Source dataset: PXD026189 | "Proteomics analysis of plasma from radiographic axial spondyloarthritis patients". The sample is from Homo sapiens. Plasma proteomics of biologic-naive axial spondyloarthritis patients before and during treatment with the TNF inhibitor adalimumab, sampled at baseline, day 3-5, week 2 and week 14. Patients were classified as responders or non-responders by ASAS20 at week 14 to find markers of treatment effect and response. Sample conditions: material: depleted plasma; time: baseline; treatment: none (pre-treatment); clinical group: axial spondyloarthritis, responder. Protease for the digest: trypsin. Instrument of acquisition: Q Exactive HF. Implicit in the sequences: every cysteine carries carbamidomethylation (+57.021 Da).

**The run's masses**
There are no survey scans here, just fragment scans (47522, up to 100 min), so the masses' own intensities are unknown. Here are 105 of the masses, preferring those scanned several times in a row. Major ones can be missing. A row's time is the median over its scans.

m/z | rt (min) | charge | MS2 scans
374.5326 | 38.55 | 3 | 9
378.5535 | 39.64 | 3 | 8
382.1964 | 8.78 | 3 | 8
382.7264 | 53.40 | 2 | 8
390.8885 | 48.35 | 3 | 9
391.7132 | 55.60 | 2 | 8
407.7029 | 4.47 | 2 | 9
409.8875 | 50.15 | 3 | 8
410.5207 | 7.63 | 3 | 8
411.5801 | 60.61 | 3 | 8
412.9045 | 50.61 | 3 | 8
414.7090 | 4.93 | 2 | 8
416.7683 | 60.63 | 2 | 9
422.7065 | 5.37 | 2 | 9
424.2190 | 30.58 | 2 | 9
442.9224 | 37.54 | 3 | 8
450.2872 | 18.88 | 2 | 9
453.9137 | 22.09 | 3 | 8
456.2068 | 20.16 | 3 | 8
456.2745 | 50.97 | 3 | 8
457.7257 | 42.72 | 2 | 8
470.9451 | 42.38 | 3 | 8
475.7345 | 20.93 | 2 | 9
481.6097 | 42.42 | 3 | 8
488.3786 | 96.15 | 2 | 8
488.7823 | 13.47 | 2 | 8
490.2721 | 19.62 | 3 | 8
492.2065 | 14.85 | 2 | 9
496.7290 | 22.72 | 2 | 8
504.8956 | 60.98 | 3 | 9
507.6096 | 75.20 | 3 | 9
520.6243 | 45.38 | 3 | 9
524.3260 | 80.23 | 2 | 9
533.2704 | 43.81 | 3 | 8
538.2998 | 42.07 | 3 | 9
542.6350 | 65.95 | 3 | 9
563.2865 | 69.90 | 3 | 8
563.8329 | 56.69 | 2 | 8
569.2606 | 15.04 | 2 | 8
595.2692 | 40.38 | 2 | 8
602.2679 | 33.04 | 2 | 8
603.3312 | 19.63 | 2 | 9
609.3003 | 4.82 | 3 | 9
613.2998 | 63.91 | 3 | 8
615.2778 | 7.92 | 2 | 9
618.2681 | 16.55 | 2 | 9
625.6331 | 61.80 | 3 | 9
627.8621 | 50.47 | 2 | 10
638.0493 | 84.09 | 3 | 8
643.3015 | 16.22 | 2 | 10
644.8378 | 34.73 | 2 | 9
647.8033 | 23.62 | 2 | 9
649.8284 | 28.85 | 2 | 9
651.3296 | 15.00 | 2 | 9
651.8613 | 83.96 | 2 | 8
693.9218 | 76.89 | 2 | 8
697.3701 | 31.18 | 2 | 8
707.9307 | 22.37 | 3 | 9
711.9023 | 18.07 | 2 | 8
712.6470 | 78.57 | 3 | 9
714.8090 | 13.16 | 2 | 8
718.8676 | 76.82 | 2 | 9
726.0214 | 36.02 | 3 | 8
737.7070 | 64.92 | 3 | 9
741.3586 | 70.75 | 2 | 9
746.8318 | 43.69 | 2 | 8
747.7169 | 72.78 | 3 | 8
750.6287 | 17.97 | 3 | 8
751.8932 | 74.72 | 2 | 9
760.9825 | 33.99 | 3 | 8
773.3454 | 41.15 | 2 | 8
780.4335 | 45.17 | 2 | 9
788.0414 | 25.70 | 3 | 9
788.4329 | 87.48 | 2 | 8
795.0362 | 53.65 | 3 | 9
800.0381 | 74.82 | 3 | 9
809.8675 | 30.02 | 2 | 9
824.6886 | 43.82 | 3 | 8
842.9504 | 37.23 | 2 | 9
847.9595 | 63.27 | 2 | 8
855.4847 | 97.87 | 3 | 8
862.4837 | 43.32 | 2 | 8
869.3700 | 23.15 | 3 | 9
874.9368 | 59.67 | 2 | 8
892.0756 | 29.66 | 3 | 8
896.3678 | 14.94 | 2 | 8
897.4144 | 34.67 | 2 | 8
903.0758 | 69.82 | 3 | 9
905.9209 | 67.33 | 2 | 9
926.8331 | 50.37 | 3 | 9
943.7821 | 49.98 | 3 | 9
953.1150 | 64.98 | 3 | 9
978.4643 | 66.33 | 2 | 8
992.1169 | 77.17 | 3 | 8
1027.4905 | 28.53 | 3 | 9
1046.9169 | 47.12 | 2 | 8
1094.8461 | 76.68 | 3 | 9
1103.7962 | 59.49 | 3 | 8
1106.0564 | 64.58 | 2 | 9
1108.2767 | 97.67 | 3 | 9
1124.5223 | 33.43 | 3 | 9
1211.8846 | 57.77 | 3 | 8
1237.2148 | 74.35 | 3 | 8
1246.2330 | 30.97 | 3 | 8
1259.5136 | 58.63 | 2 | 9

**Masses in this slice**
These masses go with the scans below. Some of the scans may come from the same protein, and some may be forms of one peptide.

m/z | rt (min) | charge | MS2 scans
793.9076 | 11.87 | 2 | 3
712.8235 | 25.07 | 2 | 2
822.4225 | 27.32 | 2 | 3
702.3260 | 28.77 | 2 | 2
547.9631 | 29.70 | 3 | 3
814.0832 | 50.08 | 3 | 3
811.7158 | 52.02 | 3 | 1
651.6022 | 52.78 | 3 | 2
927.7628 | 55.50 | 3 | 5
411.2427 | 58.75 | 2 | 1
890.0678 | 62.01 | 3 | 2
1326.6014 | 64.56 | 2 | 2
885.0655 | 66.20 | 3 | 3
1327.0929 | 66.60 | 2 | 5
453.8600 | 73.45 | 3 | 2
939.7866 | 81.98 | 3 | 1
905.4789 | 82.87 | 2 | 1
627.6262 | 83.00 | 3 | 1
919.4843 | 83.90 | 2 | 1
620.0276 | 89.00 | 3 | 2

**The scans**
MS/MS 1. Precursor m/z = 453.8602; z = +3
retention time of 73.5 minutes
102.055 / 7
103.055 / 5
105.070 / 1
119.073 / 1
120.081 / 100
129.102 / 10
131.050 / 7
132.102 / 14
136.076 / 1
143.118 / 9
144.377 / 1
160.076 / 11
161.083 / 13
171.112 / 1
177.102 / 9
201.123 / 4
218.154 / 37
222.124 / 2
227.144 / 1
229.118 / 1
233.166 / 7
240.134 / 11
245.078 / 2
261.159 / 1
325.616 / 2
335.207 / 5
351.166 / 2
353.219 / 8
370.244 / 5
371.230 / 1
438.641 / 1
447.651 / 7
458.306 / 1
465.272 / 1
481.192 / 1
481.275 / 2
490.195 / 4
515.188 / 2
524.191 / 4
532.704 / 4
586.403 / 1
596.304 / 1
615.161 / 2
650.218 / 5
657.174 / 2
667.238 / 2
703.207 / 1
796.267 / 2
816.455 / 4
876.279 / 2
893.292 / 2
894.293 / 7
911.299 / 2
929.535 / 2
Assignments: 132.102: y1, 371.230: b3, 667.238: b5, 796.267: b6, 911.299: b7, 261.159: y2-H2O, 240.134: b2-H2O, 353.219: b3-H2O, 481.275: b4-H2O, 893.292: b7-H2O, 102.055: a1, 143.118: internal LG-CO, 171.112: internal LG, 201.123: internal DL-CO, 229.118: internal DL, 245.078: internal ED, 370.244: internal KLQ, 120.081: immonium F
Ranked matches:
* EKLQDEDLGFL with an iron(III) ion in place of three protons (+52.911 Da); the site is not settled, 90%
From: Complement factor B (CFB, P00751)

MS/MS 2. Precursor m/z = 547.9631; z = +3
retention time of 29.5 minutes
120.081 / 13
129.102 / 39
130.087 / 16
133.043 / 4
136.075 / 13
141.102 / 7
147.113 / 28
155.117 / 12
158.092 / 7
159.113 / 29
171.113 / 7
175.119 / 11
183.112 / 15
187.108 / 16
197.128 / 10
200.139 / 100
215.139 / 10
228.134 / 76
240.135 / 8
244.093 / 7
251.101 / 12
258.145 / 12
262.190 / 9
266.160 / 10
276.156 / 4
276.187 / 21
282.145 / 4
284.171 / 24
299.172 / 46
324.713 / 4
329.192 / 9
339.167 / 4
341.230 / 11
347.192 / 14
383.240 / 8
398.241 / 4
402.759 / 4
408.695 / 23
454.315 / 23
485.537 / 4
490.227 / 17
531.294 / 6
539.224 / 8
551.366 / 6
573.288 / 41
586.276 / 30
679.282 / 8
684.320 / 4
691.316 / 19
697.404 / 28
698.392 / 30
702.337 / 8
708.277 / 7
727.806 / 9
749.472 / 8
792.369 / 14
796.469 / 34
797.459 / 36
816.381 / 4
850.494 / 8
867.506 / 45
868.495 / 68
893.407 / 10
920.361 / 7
Assignments: 147.113: y1, 531.294: y4, 691.316: y5, 792.369: y6, 893.407: y7, 341.230: b3, 454.315: b4, 551.366: b5, 276.187: b5++, 324.713: b6++, 749.472: b7, 129.102: y1-H2O, 130.087: y1-NH3, 258.145: y2-NH3, 586.276: y10-NH3++, 133.043: immonium C(cam)
Ranked matches:
* ALRLPPTTTCQQQK, 99%
From: Complement factor B (CFB, P00751)

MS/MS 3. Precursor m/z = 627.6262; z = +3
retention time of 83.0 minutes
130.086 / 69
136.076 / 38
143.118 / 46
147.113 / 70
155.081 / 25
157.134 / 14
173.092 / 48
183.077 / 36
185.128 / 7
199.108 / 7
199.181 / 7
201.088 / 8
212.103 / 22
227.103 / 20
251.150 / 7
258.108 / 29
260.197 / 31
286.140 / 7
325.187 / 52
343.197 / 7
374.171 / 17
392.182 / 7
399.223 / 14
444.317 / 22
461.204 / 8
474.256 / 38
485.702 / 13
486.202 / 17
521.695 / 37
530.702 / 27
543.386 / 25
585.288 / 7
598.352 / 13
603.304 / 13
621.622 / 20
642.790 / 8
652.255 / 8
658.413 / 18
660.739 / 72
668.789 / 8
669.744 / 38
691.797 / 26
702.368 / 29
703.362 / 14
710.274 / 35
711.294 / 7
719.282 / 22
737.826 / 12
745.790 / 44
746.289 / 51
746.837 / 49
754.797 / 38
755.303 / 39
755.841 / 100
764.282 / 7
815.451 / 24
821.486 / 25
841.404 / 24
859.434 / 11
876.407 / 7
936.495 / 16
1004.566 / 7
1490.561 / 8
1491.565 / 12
Assignments: 147.113: y1, 260.197: y2, 444.317: y4, 543.386: y5, 658.413: y6, 821.486: y7, 642.790: y10++, 755.841: y12++, 876.407: y15++, 201.088: b2, 258.108: b3, 130.086: y1-NH3, 746.837: y12-H2O++, 183.077: b2-H2O, 1490.561: b13-H2O, 173.092: a2, 621.622: p-H2O+++, 286.140: internal DVA, 374.171: internal PEF, 399.223: internal DVAL, 136.076: immonium Y, 1491.565: b13-H2O M+1
Ranked matches:
* EAGIPEFYDYDVALIK plus a calcium ion in place of two protons (+37.947 Da), site not determined, 90%
From: Complement factor B (CFB, P00751)

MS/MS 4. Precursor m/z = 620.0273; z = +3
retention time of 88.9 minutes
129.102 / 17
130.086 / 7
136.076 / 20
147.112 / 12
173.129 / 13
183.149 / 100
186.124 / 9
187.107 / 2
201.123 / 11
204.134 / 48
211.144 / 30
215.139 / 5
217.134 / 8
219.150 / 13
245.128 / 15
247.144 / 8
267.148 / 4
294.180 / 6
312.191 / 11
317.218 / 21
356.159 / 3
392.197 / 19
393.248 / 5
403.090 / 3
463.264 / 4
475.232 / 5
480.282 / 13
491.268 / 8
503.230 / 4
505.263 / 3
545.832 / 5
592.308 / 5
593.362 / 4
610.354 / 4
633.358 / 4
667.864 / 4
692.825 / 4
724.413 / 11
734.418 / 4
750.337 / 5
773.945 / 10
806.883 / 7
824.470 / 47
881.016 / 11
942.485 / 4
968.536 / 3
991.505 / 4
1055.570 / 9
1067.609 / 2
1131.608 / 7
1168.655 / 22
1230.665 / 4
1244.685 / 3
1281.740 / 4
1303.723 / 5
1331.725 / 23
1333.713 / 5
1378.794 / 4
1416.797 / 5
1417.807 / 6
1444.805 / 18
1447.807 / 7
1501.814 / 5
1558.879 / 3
Assignments: 147.112: y1, 204.134: y2, 317.218: y3, 480.282: y4, 593.362: y5, 545.832: y9++, 610.354: y10++, 667.864: y11++, 1447.807: y12, 724.413: y12++, 773.945: y13++, 824.470: y14++, 881.016: y15++, 211.144: b2, 312.191: b3, 633.358: b11++, 1378.794: b12, 129.102: y1-H2O, 130.086: y1-NH3, 186.124: y2-H2O, 187.107: y2-NH3, 294.180: b3-H2O, 393.248: b4-H2O, 183.149: a2, 173.129: internal TV-CO, 201.123: internal TV, 215.139: internal IT, 505.263: internal DLLY, 136.076: immonium Y
Ranked matches:
* PITVIDEIRDLLYIGK, 99%
From: Complement factor B (CFB, P00751)

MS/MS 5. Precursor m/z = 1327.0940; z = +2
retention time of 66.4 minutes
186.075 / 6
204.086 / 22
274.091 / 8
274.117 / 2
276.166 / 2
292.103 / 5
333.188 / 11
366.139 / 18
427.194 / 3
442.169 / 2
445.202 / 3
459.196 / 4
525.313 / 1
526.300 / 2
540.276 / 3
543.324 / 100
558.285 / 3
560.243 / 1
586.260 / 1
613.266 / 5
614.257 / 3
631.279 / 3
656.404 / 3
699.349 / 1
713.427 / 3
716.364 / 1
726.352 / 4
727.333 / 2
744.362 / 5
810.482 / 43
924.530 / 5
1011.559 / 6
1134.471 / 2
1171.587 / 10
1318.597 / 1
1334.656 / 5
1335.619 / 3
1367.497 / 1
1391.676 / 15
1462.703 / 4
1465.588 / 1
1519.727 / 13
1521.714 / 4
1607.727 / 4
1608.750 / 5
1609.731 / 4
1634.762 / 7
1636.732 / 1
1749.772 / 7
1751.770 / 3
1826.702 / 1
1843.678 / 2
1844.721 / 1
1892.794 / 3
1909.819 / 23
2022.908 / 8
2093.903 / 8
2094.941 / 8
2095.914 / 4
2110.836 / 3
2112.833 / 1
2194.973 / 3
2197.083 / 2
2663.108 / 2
Assignments: 276.166: y2, 333.188: y3, 543.324: y5, 656.404: y6, 713.427: y7, 810.482: y8, 924.530: y9, 1011.559: y10, 1171.587: y11, 1334.656: y12, 1391.676: y13, 1462.703: y14, 1519.727: y15, 1634.762: y16, 1749.772: y17, 1909.819: y18, 2022.908: y19, 2093.903: y20, 2194.973: y21, 274.117: b2, 459.196: b4, 560.243: b5, 631.279: b6, 744.362: b7, 1134.471: b10, 1843.678: b17, 2110.836: b20, 525.313: y5-H2O, 526.300: y5-NH3, 1892.794: y18-NH3, 442.169: b4-NH3, 613.266: b6-H2O, 614.257: b6-NH3, 726.352: b7-H2O, 727.333: b7-NH3, 1465.588: b14-NH3, 1826.702: b17-NH3, 1318.597: p-NH3++
Ranked matches:
* WSGQTAICDN[+0.9840]GAGYCSNPGIPIGTR, 99%
From: Complement factor B (CFB, P00751)

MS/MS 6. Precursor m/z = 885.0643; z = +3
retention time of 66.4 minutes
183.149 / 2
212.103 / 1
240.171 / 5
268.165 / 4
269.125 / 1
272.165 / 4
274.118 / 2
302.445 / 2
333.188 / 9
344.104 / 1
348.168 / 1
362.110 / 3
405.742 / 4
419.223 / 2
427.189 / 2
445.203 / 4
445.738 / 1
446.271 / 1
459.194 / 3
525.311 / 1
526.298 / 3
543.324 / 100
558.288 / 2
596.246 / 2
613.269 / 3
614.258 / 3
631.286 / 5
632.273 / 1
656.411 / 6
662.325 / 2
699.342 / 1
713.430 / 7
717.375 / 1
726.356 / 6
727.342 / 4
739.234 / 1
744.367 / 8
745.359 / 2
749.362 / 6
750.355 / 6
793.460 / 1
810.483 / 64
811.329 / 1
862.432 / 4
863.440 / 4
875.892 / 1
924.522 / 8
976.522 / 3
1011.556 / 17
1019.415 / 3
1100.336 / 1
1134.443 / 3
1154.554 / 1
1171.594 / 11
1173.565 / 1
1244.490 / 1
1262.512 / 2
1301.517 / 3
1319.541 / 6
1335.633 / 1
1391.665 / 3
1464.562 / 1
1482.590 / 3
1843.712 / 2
The same neutral mass as scan 5, in a different charge state and at about the same time. Shared peaks include that scan's y5, y6, y7, y8, y9, y10, y11 and y13.
Assignments: 333.188: y3, 446.271: y4, 543.324: y5, 272.165: y5++, 656.411: y6, 713.430: y7, 810.483: y8, 405.742: y8++, 924.522: y9, 1011.556: y10, 1171.594: y11, 1391.665: y13, 274.118: b2, 459.194: b4, 631.286: b6, 744.367: b7, 1019.415: b9, 1134.443: b10, 1262.512: b12, 1319.541: b13, 1482.590: b14, 1843.712: b17, 525.311: y5-H2O, 526.298: y5-NH3, 793.460: y8-NH3, 1154.554: y11-NH3, 613.269: b6-H2O, 614.258: b6-NH3, 726.356: b7-H2O, 727.342: b7-NH3, 1244.490: b12-H2O, 1301.517: b13-H2O, 1464.562: b14-H2O, 212.103: internal NP, 268.165: internal PGI, 269.125: internal NPG, 344.104: internal CSN-H2O, 362.110: internal CSN
Ranked matches:
* WSGQTAICDN[+0.9840]GAGYCSNPGIPIGTR, 98%
From: Complement factor B (CFB, P00751)

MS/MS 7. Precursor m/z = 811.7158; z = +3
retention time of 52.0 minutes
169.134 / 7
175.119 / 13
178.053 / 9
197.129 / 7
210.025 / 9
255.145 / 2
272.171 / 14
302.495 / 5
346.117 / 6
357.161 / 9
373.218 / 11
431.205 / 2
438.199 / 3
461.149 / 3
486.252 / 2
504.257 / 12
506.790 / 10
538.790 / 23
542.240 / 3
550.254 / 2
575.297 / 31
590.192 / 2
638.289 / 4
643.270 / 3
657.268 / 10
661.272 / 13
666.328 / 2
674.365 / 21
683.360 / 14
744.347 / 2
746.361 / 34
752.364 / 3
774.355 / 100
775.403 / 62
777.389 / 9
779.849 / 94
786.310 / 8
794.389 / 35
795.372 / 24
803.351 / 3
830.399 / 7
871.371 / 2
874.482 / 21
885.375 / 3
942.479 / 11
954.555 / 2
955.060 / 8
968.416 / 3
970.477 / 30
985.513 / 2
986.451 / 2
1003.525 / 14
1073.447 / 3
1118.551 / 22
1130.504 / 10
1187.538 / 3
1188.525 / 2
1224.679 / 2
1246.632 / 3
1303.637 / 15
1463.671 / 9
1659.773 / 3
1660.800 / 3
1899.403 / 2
Assignments: 175.119: y1, 272.171: y2, 373.218: y3, 504.257: y4, 575.297: y5, 674.365: y6, 775.403: y7, 874.482: y8, 1003.525: y9, 1118.551: y10, 1303.637: y12, 1463.671: y13, 1659.773: y15, 830.399: y15++, 661.272: b5, 774.355: b6, 970.477: b8, 1130.504: b9, 1187.538: b10, 255.145: y2-NH3, 486.252: y4-H2O, 985.513: y9-H2O, 643.270: b5-H2O, 746.361: a6, 942.479: a8, 169.134: internal PV-CO, 197.129: internal PV, 346.117: internal CGQ, 357.161: internal PVC, 542.240: internal PVCGQ, 657.268: internal PVCGQD
Ranked matches:
* RQECSIPVCGQDQ[+0.9840]VTVAMTPR, 99%
From: Prothrombin (F2, P00734)

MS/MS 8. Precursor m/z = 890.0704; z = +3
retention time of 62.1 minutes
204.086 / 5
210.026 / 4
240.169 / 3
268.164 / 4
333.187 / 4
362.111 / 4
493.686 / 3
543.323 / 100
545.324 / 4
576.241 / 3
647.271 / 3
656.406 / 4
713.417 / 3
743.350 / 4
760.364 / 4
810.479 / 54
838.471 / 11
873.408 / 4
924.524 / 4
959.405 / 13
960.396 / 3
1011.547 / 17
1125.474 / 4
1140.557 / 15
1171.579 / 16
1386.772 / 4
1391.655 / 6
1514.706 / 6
Against scan 5, the neutral mass is about 15.02 Da heavier. Recurring here: that scan's y5, y6, y7, y8, y9, y10, y11 and y13.
Assignments: 333.187: y3, 543.323: y5, 656.406: y6, 713.417: y7, 810.479: y8, 924.524: y9, 1011.547: y10, 1171.579: y11, 1391.655: y13, 576.241: b5, 647.271: b6, 760.364: b7, 743.350: b7-NH3, 268.164: internal PGI, 362.111: internal CSN
Ranked matches:
* W[+15.9949]SGQTAICDNGAGYCSNPGIPIGTR, 70%
From: Complement factor B (CFB, P00751), if the peptide is right

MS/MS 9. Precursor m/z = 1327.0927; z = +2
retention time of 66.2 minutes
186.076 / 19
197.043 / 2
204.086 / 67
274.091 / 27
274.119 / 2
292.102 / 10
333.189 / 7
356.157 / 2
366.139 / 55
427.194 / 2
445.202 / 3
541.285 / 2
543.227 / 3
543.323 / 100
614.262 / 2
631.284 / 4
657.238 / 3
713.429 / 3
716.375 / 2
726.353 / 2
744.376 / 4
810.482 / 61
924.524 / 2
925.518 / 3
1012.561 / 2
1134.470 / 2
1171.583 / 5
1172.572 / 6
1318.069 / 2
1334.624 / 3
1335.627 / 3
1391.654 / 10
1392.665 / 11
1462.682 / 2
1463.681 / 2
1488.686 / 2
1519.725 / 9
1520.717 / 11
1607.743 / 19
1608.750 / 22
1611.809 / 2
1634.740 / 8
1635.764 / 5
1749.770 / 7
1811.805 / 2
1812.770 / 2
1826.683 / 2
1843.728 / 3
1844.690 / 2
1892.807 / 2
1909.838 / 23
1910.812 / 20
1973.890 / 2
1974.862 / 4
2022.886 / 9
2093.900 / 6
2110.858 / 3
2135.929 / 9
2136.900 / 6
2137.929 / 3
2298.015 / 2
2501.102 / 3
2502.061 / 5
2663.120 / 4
Same neutral mass as scan 6, at another charge and at about the same time. A modification may sit on another residue here, which would move the fragments between the two sites. The peaks in common include scan 6's b2, b6, b7, b17, y3, y5, y7 and y8.
Assignments: 333.189: y3, 543.323: y5, 713.429: y7, 810.482: y8, 925.518: y9, 1012.561: y10, 1172.572: y11, 1335.627: y12, 1392.665: y13, 1463.681: y14, 1520.717: y15, 1634.740: y16, 1749.770: y17, 1909.838: y18, 2022.886: y19, 2093.900: y20, 274.119: b2, 631.284: b6, 744.376: b7, 1843.728: b17, 2110.858: b20, 1892.807: y18-NH3, 543.227: b5-NH3, 614.262: b6-NH3, 726.353: b7-H2O, 1826.683: b17-NH3, 716.375: a7, 1318.069: p-H2O++
Ranked matches:
* WSGQTAICDNGAGYCSN[+0.9840]PGIPIGTR, 90%
From: Complement factor B (CFB, P00751)

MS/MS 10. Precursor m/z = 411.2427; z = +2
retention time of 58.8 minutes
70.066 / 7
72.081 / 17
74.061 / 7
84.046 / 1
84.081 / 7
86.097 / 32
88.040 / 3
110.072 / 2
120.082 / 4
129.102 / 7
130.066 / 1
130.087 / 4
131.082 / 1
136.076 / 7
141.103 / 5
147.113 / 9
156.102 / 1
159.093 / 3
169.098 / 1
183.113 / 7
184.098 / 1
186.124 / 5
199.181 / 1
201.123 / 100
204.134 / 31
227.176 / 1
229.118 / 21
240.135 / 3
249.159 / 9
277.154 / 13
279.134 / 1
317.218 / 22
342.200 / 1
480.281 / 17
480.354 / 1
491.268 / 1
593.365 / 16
Relative to scan 4, this peptide measures about 1036.59 Da lighter. Shared peaks include scan 4's y1, y2, y3, y4 and y5. Shifted by that mass: scan 4's b12 to 342.200 (b3 here).
Assignments: 147.113: y1, 204.134: y2, 317.218: y3, 480.281: y4, 593.365: y5, 229.118: b2, 342.200: b3, 129.102: y1-H2O, 130.087: y1-NH3, 186.124: y2-H2O, 88.040: a1, 201.123: a2, 199.181: internal LL-CO, 227.176: internal LL, 249.159: internal LY-CO, 277.154: internal LY, 84.081: immonium K-NH3, 86.097: immonium L/I, 136.076: immonium Y
Ranked matches:
* DLLYIGK, 99%
From: Complement factor B (CFB, P00751)

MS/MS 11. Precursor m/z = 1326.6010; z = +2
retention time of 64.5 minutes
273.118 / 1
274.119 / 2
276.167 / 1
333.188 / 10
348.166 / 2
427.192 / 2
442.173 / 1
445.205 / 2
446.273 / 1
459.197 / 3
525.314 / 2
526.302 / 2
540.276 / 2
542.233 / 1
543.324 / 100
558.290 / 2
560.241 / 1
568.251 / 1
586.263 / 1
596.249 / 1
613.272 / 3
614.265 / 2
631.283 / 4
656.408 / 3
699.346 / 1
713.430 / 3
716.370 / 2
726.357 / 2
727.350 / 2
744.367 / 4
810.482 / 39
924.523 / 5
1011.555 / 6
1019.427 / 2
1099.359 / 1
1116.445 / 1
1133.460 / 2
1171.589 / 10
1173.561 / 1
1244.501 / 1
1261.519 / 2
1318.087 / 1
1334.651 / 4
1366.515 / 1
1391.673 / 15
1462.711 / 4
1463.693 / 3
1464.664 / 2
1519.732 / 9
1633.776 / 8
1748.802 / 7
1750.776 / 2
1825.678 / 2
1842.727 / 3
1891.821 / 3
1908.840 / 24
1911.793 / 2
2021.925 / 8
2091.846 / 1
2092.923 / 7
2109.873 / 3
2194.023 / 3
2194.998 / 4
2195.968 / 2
Relative to scan 9, this peptide measures about 0.98 Da lighter. Recurring here: that scan's b2, b6, b7, y3, y5, y7 and y8. Moved by the same mass: scan 9's b17 to 1842.727, b20 to 2109.873, y9 to 924.523, y10 to 1011.555, y11 to 1171.589.
Assignments: 276.167: y2, 333.188: y3, 446.273: y4, 543.324: y5, 656.408: y6, 713.430: y7, 810.482: y8, 924.523: y9, 1011.555: y10, 1171.589: y11, 1334.651: y12, 1391.673: y13, 1462.711: y14, 1519.732: y15, 1633.776: y16, 1748.802: y17, 1908.840: y18, 2021.925: y19, 274.119: b2, 459.197: b4, 560.241: b5, 631.283: b6, 744.367: b7, 1019.427: b9, 1133.460: b10, 1261.519: b12, 1842.727: b17, 2109.873: b20, 525.314: y5-H2O, 526.302: y5-NH3, 1891.821: y18-NH3, 442.173: b4-NH3, 542.233: b5-H2O, 613.272: b6-H2O, 726.357: b7-H2O, 1116.445: b10-NH3, 1244.501: b12-NH3, 1825.678: b17-NH3, 2091.846: b20-H2O, 716.370: a7, 1318.087: p-NH3++, 273.118: internal SGQ
Ranked matches:
* WSGQTAICDNGAGYCSNPGIPIGTR, 99%
From: Complement factor B (CFB, P00751)

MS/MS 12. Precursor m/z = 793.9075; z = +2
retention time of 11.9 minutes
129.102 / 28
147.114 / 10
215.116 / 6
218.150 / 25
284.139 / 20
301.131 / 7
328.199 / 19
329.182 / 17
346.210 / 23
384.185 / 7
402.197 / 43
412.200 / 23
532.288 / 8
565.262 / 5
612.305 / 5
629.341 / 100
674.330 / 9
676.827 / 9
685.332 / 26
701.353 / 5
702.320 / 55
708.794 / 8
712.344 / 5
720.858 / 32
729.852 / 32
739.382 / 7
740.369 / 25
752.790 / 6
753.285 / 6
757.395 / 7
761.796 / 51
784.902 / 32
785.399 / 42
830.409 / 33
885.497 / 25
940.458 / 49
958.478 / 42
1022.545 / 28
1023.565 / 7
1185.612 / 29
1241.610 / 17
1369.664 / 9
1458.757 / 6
Assignments: 147.114: y1, 218.150: y2, 346.210: y3, 532.288: y4, 629.341: y5, 757.395: y6, 885.497: y7, 1022.545: y8, 1185.612: y9, 701.353: y11++, 729.852: y12++, 402.197: b4, 565.262: b5, 702.320: b6, 830.409: b7, 958.478: b8, 1241.610: b10, 1369.664: b11, 685.332: b11++, 720.858: b12++, 129.102: y1-H2O, 328.199: y3-H2O, 329.182: y3-NH3, 612.305: y5-NH3, 740.369: y6-NH3, 384.185: b4-H2O, 940.458: b8-H2O, 676.827: b11-NH3++, 712.344: b12-NH3++, 674.330: a6, 784.902: p-H2O++, 785.399: p-NH3++, 284.139: internal PW, 301.131: internal YH, 412.200: internal QPW
Ranked matches:
* KGTDYHKQPWQAK, 99%
From: Complement factor B (CFB, P00751)

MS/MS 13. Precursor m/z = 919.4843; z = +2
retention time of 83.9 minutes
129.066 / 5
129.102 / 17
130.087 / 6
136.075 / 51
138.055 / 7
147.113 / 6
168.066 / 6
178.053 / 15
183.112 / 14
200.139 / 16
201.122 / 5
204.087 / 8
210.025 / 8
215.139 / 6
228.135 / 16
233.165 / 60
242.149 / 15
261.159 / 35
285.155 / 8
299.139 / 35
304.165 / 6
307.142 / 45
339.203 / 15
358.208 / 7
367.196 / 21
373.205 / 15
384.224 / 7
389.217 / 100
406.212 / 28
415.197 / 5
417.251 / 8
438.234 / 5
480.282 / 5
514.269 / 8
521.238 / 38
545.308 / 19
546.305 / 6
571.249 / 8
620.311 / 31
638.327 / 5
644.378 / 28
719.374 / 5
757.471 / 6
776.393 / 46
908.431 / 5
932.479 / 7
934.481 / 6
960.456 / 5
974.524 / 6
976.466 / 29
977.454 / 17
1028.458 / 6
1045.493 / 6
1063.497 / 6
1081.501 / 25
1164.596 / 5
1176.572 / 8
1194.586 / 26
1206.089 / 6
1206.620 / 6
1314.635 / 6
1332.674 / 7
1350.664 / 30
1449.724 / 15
Assignments: 147.113: y1, 307.142: y2, 406.212: y3, 521.238: y4, 620.311: y5, 719.374: y6, 776.393: y7, 1081.501: y9, 1194.586: y10, 1350.664: y12, 1449.724: y13, 261.159: b2, 389.217: b3, 545.308: b5, 644.378: b6, 757.471: b7, 129.102: y1-H2O, 130.087: y1-NH3, 976.466: y8-H2O, 977.454: y8-NH3, 1063.497: y9-H2O, 1176.572: y10-H2O, 638.327: y11-H2O++, 1332.674: y12-H2O, 233.165: a2, 183.112: internal IS-H2O, 200.139: internal QV-CO, 201.122: internal IS, 228.135: internal QV, 242.149: internal IQ, 285.155: internal QVG, 384.224: internal QVGV
Ranked matches:
* FIQVGVISW[+31.9898]GVVDVCK, 90%
From: Complement factor B (CFB, P00751)

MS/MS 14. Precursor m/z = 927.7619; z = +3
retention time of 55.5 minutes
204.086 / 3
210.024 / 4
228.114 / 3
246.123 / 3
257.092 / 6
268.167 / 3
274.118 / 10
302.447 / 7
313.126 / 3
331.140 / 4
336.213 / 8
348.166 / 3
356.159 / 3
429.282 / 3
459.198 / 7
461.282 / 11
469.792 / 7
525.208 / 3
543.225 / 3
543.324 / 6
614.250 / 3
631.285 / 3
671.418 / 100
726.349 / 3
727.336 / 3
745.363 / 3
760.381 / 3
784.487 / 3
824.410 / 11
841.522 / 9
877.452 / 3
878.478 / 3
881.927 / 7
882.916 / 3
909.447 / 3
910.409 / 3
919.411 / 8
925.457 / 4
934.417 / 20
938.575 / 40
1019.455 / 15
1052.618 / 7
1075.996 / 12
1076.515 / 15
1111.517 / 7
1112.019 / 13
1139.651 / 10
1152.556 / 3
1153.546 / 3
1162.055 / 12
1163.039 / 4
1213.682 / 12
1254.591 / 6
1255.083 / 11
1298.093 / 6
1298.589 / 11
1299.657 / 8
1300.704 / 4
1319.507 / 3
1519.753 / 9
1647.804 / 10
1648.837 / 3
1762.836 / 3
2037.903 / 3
Relative to scan 5, this peptide measures about 128.09 Da heavier. The peaks in common include scan 5's b2, b4 and b6. Shifted by that mass: that scan's y3 to 461.282 (y4 here), y5 to 671.418 (y6 here), y7 to 841.522 (y8 here), y8 to 938.575 (y9 here), y9 to 1052.618 (y10 here).
Assignments: 461.282: y4, 671.418: y6, 336.213: y6++, 841.522: y8, 938.575: y9, 469.792: y9++, 1052.618: y10, 1139.651: y11, 1519.753: y14, 760.381: y14++, 1647.804: y16, 824.410: y16++, 1762.836: y17, 881.927: y17++, 2037.903: y19, 1019.455: y19++, 1075.996: y20++, 1111.517: y21++, 1162.055: y22++, 1254.591: y24++, 1298.093: y25++, 274.118: b2, 331.140: b3, 459.198: b4, 631.285: b6, 313.126: b3-H2O, 543.225: b5-NH3, 614.250: b6-NH3, 726.349: b7-H2O, 727.336: b7-NH3, 246.123: a2, 268.167: internal PGI, 1112.019: y21++ M+1, 1255.083: y24++ M+1, 1298.589: y25++ M+1
Ranked matches:
* WSGQTAICDN[+0.9840]GAGYCSNPGIPIGTRK, 99%
From: Complement factor B (CFB, P00751)

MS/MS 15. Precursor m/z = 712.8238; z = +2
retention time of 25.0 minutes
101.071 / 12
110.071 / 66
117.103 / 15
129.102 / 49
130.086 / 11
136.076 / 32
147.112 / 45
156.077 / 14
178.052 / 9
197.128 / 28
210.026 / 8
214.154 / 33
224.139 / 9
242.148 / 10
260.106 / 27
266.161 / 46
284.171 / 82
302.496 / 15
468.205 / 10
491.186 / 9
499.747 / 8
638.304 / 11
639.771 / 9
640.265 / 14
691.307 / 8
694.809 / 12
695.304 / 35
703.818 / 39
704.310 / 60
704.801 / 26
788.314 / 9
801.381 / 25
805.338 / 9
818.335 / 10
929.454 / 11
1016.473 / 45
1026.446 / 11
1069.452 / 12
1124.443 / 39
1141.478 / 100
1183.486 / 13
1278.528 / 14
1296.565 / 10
Assignments: 147.112: y1, 284.171: y2, 691.307: y5, 805.338: y6, 1069.452: y8, 1183.486: y9, 1296.565: y10, 242.148: b2, 1026.446: b8, 1141.478: b9, 1278.528: b10, 639.771: b10++, 129.102: y1-H2O, 130.086: y1-NH3, 266.161: y2-H2O, 788.314: y6-NH3, 224.139: b2-H2O, 1124.443: b9-NH3, 101.071: a1, 214.154: a2, 703.818: p-H2O++, 704.310: p-NH3++, 110.071: immonium H, 136.076: immonium Y
Ranked matches:
* QLNEINYEDHK with a sodium ion in place of a proton (+21.982 Da); the site is not settled, 90%
From: Complement factor B (CFB, P00751)

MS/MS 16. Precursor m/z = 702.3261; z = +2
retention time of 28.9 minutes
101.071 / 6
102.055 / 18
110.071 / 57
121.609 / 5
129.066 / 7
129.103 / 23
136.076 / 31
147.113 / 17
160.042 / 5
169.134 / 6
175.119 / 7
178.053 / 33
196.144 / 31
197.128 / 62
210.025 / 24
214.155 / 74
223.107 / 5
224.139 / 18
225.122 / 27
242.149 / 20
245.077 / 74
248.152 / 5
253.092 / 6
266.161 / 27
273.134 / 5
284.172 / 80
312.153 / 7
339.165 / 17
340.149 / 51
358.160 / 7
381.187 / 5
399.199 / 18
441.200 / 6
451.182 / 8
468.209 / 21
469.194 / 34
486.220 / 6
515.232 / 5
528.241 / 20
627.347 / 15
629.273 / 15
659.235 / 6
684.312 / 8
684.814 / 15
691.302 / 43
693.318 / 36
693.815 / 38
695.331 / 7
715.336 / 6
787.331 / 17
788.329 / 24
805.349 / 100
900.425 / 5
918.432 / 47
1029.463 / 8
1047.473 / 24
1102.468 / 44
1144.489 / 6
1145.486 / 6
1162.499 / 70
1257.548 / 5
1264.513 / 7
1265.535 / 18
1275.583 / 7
Compared with scan 15, this peptide measures about 21.00 Da lighter. Shared peaks include that scan's b2, y1, y2, y5 and y6. Moved by the same mass, divided by the ion's charge: scan 15's b10 to 1257.548, b10++ to 629.273, y9 to 1162.499, y10 to 1275.583.
Assignments: 147.113: y1, 284.172: y2, 399.199: y3, 528.241: y4, 691.302: y5, 805.349: y6, 918.432: y7, 1047.473: y8, 1162.499: y9, 1275.583: y10, 242.149: b2, 486.220: b4, 1257.548: b10, 629.273: b10++, 129.103: y1-H2O, 266.161: y2-H2O, 381.187: y3-H2O, 787.331: y6-H2O, 788.329: y6-NH3, 900.425: y7-H2O, 1029.463: y8-H2O, 515.232: y8-H2O++, 1144.489: y9-H2O, 224.139: b2-H2O, 225.122: b2-NH3, 339.165: b3-H2O, 340.149: b3-NH3, 468.209: b4-H2O, 469.194: b4-NH3, 695.331: b6-H2O, 1102.468: b9-H2O, 101.071: a1, 214.155: a2, 693.318: p-H2O++, 693.815: p-NH3++, 245.077: internal N[+0.9840]E, 253.092: internal DH, 358.160: internal LN[+0.9840]E, 102.055: immonium E, 110.071: immonium H, 136.076: immonium Y, 1145.486: y9-H2O M+1
Ranked matches:
* QLN[+0.9840]EINYEDHK, 99%
From: Complement factor B (CFB, P00751)

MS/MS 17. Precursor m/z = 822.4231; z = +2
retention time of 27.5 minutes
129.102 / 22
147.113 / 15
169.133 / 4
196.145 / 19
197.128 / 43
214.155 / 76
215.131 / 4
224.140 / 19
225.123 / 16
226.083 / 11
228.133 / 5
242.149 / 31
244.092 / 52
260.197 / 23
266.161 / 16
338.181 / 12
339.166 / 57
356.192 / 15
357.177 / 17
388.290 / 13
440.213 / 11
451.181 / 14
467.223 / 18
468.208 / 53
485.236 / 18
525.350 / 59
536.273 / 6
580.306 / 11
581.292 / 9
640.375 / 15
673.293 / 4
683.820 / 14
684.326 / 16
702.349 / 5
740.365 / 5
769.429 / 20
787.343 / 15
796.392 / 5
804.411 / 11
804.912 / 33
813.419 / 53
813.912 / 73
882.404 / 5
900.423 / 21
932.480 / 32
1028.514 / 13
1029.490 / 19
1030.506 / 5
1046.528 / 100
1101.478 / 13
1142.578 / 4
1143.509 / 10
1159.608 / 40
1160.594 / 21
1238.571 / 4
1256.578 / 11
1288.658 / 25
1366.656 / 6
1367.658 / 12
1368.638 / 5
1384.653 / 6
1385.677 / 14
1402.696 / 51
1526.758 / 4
Compared with scan 15, this peptide measures about 219.20 Da heavier. Recurring here: that scan's b2 and y1. Moved by the same mass: scan 15's y8 to 1288.658 (y10 here), y9 to 1402.696 (y11 here).
Assignments: 147.113: y1, 260.197: y2, 388.290: y3, 525.350: y4, 640.375: y5, 769.429: y6, 932.480: y7, 1046.528: y8, 1159.608: y9, 580.306: y9++, 1288.658: y10, 1402.696: y11, 242.149: b2, 356.192: b3, 485.236: b4, 1384.653: b11, 129.102: y1-H2O, 1028.514: y8-H2O, 1029.490: y8-NH3, 1142.578: y9-NH3, 1385.677: y11-NH3, 224.140: b2-H2O, 225.123: b2-NH3, 338.181: b3-H2O, 339.166: b3-NH3, 467.223: b4-H2O, 468.208: b4-NH3, 581.292: b5-NH3, 1101.478: b9-H2O, 1366.656: b11-H2O, 683.820: b11-H2O++, 684.326: b11-NH3++, 740.365: b12-H2O++, 214.155: a2, 813.419: p-H2O++, 813.912: p-NH3++, 226.083: internal NE-H2O, 228.133: internal LN, 244.092: internal NE, 266.161: internal HK, 357.177: internal LNE
Ranked matches:
* QLNEINYEDHKLK, 99%
From: Complement factor B (CFB, P00751)

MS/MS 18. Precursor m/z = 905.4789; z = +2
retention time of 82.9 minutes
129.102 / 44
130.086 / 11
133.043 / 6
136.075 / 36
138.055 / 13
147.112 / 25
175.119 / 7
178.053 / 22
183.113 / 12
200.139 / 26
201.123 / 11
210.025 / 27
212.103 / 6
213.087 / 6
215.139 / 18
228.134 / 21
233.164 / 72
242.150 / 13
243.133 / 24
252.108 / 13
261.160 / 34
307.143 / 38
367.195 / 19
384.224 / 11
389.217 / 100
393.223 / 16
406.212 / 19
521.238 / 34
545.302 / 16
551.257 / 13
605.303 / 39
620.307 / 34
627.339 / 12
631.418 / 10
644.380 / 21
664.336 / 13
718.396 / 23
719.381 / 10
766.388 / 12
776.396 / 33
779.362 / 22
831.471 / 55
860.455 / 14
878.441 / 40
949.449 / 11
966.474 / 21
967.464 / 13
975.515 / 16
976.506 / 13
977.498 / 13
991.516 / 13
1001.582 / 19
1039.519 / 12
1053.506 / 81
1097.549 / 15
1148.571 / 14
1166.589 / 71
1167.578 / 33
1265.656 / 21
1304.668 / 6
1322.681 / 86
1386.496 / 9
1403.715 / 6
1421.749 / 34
Against scan 13, this peptide measures about 28.01 Da lighter. The peaks in common include that scan's b6, y1, y2, y3, y4, y5, y6 and y7. Moved by the same mass: that scan's y9 to 1053.506, y10 to 1166.589, y12 to 1322.681.
Assignments: 147.112: y1, 307.143: y2, 406.212: y3, 521.238: y4, 620.307: y5, 719.381: y6, 776.396: y7, 966.474: y8, 1053.506: y9, 1166.589: y10, 1265.656: y11, 1322.681: y12, 1421.749: y13, 261.160: b2, 389.217: b3, 545.302: b5, 644.380: b6, 129.102: y1-H2O, 130.086: y1-NH3, 949.449: y8-NH3, 1148.571: y10-H2O, 1304.668: y12-H2O, 1403.715: y13-H2O, 233.164: a2, 183.113: internal IS-H2O, 200.139: internal QV-CO, 201.123: internal IS, 228.134: internal QV, 242.150: internal IQ, 384.224: internal QVGV, 133.043: immonium C(cam)
Ranked matches:
* FIQVGVISW[+3.9949]GVVDVCK, 90%
From: Complement factor B (CFB, P00751)

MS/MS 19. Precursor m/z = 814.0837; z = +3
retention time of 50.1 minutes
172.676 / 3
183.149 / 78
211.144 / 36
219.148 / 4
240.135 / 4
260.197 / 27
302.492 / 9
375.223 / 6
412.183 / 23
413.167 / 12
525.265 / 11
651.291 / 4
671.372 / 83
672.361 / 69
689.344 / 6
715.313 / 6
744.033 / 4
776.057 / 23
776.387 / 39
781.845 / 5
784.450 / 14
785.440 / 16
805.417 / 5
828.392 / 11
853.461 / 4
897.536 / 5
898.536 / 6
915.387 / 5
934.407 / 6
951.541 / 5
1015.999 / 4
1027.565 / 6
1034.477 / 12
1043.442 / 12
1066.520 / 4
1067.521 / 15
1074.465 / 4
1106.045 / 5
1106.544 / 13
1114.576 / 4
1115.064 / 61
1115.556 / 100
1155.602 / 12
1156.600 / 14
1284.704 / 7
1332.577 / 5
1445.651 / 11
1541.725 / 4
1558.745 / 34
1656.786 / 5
Assignments: 260.197: y2, 375.223: y3, 672.361: y6, 785.440: y7, 898.536: y8, 1027.565: y9, 1156.600: y10, 1284.704: y11, 1015.999: y17++, 1066.520: y18++, 1115.064: y19++, 776.057: y20+++, 211.144: b2, 1541.725: b13, 1106.045: y19-H2O++, 1106.544: y19-NH3++, 183.149: a2, 413.167: internal PAQ[+0.9840]D, 776.387: y20+++ M+1
Ranked matches:
* LPPTTTCQQQKEELLPAQ[+0.9840]DIK picked at isotope +1, 80%
From: Complement factor B (CFB, P00751), if the peptide is right

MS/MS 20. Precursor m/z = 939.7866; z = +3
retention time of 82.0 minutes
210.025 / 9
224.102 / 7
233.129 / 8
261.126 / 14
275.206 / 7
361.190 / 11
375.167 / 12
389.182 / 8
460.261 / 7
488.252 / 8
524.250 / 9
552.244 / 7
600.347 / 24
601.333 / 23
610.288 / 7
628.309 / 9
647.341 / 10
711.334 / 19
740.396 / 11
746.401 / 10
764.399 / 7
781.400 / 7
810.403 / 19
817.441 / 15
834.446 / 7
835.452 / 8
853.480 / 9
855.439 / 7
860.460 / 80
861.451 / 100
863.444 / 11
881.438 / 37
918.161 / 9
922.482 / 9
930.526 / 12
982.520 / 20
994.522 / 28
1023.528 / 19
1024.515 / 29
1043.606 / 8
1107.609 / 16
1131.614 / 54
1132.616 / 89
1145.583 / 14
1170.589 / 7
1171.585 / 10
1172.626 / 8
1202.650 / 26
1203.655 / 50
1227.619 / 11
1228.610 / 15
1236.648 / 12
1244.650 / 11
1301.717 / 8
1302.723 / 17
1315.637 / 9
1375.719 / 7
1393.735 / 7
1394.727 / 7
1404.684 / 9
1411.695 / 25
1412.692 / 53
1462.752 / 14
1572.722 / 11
Assignments: 601.333: y5, 764.399: y6, 861.451: y7, 1024.515: y8, 1171.585: y9, 1228.610: y10, 1315.637: y11, 1412.692: y12, 1572.722: y13, 389.182: internal PSGF, 552.244: internal PSGFY
Ranked matches:
* LLQEGQ[+0.9840]ALEYVCPSGFYPYPVQ[+0.9840]TR, 40%
* LLQ[+0.9840]EGQALEYVCPSGFYPYPVQ[+0.9840]TR, 25%
* LLQ[+0.9840]EGQ[+0.9840]ALEYVCPSGFYPYPVQTR, 10%
Localization is not certain.
From: Complement factor B (CFB, P00751), if the peptide is right

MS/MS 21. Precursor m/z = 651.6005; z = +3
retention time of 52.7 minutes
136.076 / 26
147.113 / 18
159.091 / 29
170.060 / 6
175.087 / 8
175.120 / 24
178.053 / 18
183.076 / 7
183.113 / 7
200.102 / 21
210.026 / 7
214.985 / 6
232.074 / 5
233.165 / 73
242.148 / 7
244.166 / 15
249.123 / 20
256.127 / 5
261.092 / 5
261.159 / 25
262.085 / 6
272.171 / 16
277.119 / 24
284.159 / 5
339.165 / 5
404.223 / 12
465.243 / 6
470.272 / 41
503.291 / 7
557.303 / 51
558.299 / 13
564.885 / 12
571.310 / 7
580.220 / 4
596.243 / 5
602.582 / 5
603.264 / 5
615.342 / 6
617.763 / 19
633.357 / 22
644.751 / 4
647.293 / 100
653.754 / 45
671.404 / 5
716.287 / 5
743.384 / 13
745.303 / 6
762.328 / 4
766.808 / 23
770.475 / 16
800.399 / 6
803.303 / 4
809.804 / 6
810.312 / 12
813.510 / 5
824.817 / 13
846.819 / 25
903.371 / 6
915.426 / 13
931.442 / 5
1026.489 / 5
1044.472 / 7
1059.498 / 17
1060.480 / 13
Assignments: 175.120: y1, 647.293: y5, 716.287: y13++, 766.808: y14++, 846.819: y15++, 564.885: y15+++, 903.371: y16++, 602.582: y16+++, 261.159: b2, 233.165: a2, 284.159: internal VSP, 136.076: immonium Y
Ranked matches:
* FLCTGGVSPYADPNTCR, carrying a calcium ion in place of two protons (+37.947 Da) at an undetermined site, 40%
From: Complement factor B (CFB, P00751), if the peptide is right

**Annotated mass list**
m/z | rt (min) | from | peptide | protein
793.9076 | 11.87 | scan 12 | KGTDYHKQPWQAK | CFB
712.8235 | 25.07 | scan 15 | QLNEINYEDHK, carrying a sodium ion in place of a proton (+21.982 Da) at an undetermined site | CFB
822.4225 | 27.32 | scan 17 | QLNEINYEDHKLK | CFB
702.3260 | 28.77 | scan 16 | QLN[+0.9840]EINYEDHK | CFB
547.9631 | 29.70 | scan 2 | ALRLPPTTTCQQQK | CFB
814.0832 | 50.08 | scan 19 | LPPTTTCQQQKEELLPAQ[+0.9840]DIK picked at isotope +1 (uncertain) | CFB, if the peptide is right
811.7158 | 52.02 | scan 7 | RQECSIPVCGQDQ[+0.9840]VTVAMTPR | F2
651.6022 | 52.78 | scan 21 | FLCTGGVSPYADPNTCR with a calcium ion in place of two protons (+37.947 Da) (unlocalised) (only a guess) | CFB, if the peptide is right
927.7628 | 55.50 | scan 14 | WSGQTAICDN[+0.9840]GAGYCSNPGIPIGTRK | CFB
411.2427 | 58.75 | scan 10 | DLLYIGK | CFB
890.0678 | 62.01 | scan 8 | W[+15.9949]SGQTAICDNGAGYCSNPGIPIGTR (uncertain) | CFB, if the peptide is right
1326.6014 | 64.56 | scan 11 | WSGQTAICDNGAGYCSNPGIPIGTR | CFB
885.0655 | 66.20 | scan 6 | WSGQTAICDN[+0.9840]GAGYCSNPGIPIGTR | CFB
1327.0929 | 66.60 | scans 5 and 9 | WSGQTAICDN[+0.9840]GAGYCSNPGIPIGTR | CFB
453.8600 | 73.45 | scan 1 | EKLQDEDLGFL with an iron(III) ion in place of three protons (+52.911 Da) (unlocalised) | CFB
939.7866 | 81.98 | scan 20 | LLQEGQ[+0.9840]ALEYVCPSGFYPYPVQ[+0.9840]TR (only a guess) | CFB, if the peptide is right
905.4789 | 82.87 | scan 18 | FIQVGVISW[+3.9949]GVVDVCK | CFB
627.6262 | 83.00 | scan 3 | EAGIPEFYDYDVALIK plus a calcium ion in place of two protons (+37.947 Da), site not determined | CFB
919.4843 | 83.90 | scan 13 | FIQVGVISW[+31.9898]GVVDVCK | CFB
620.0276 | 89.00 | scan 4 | PITVIDEIRDLLYIGK | CFB

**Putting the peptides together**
- Scans 1, 2, 3, 4, 5, 6, 9, 10, 11, 12, 13, 14, 15, 16, 17 and 18: 11 peptides of Complement factor B (CFB, P00751). These scans cover residues 151-176, 338-350, 398-413, 486-498, 566-581, 606-619, 711-726 and 754-764 of its 764 residues. Scans 8, 19, 20 and 21 may belong here too.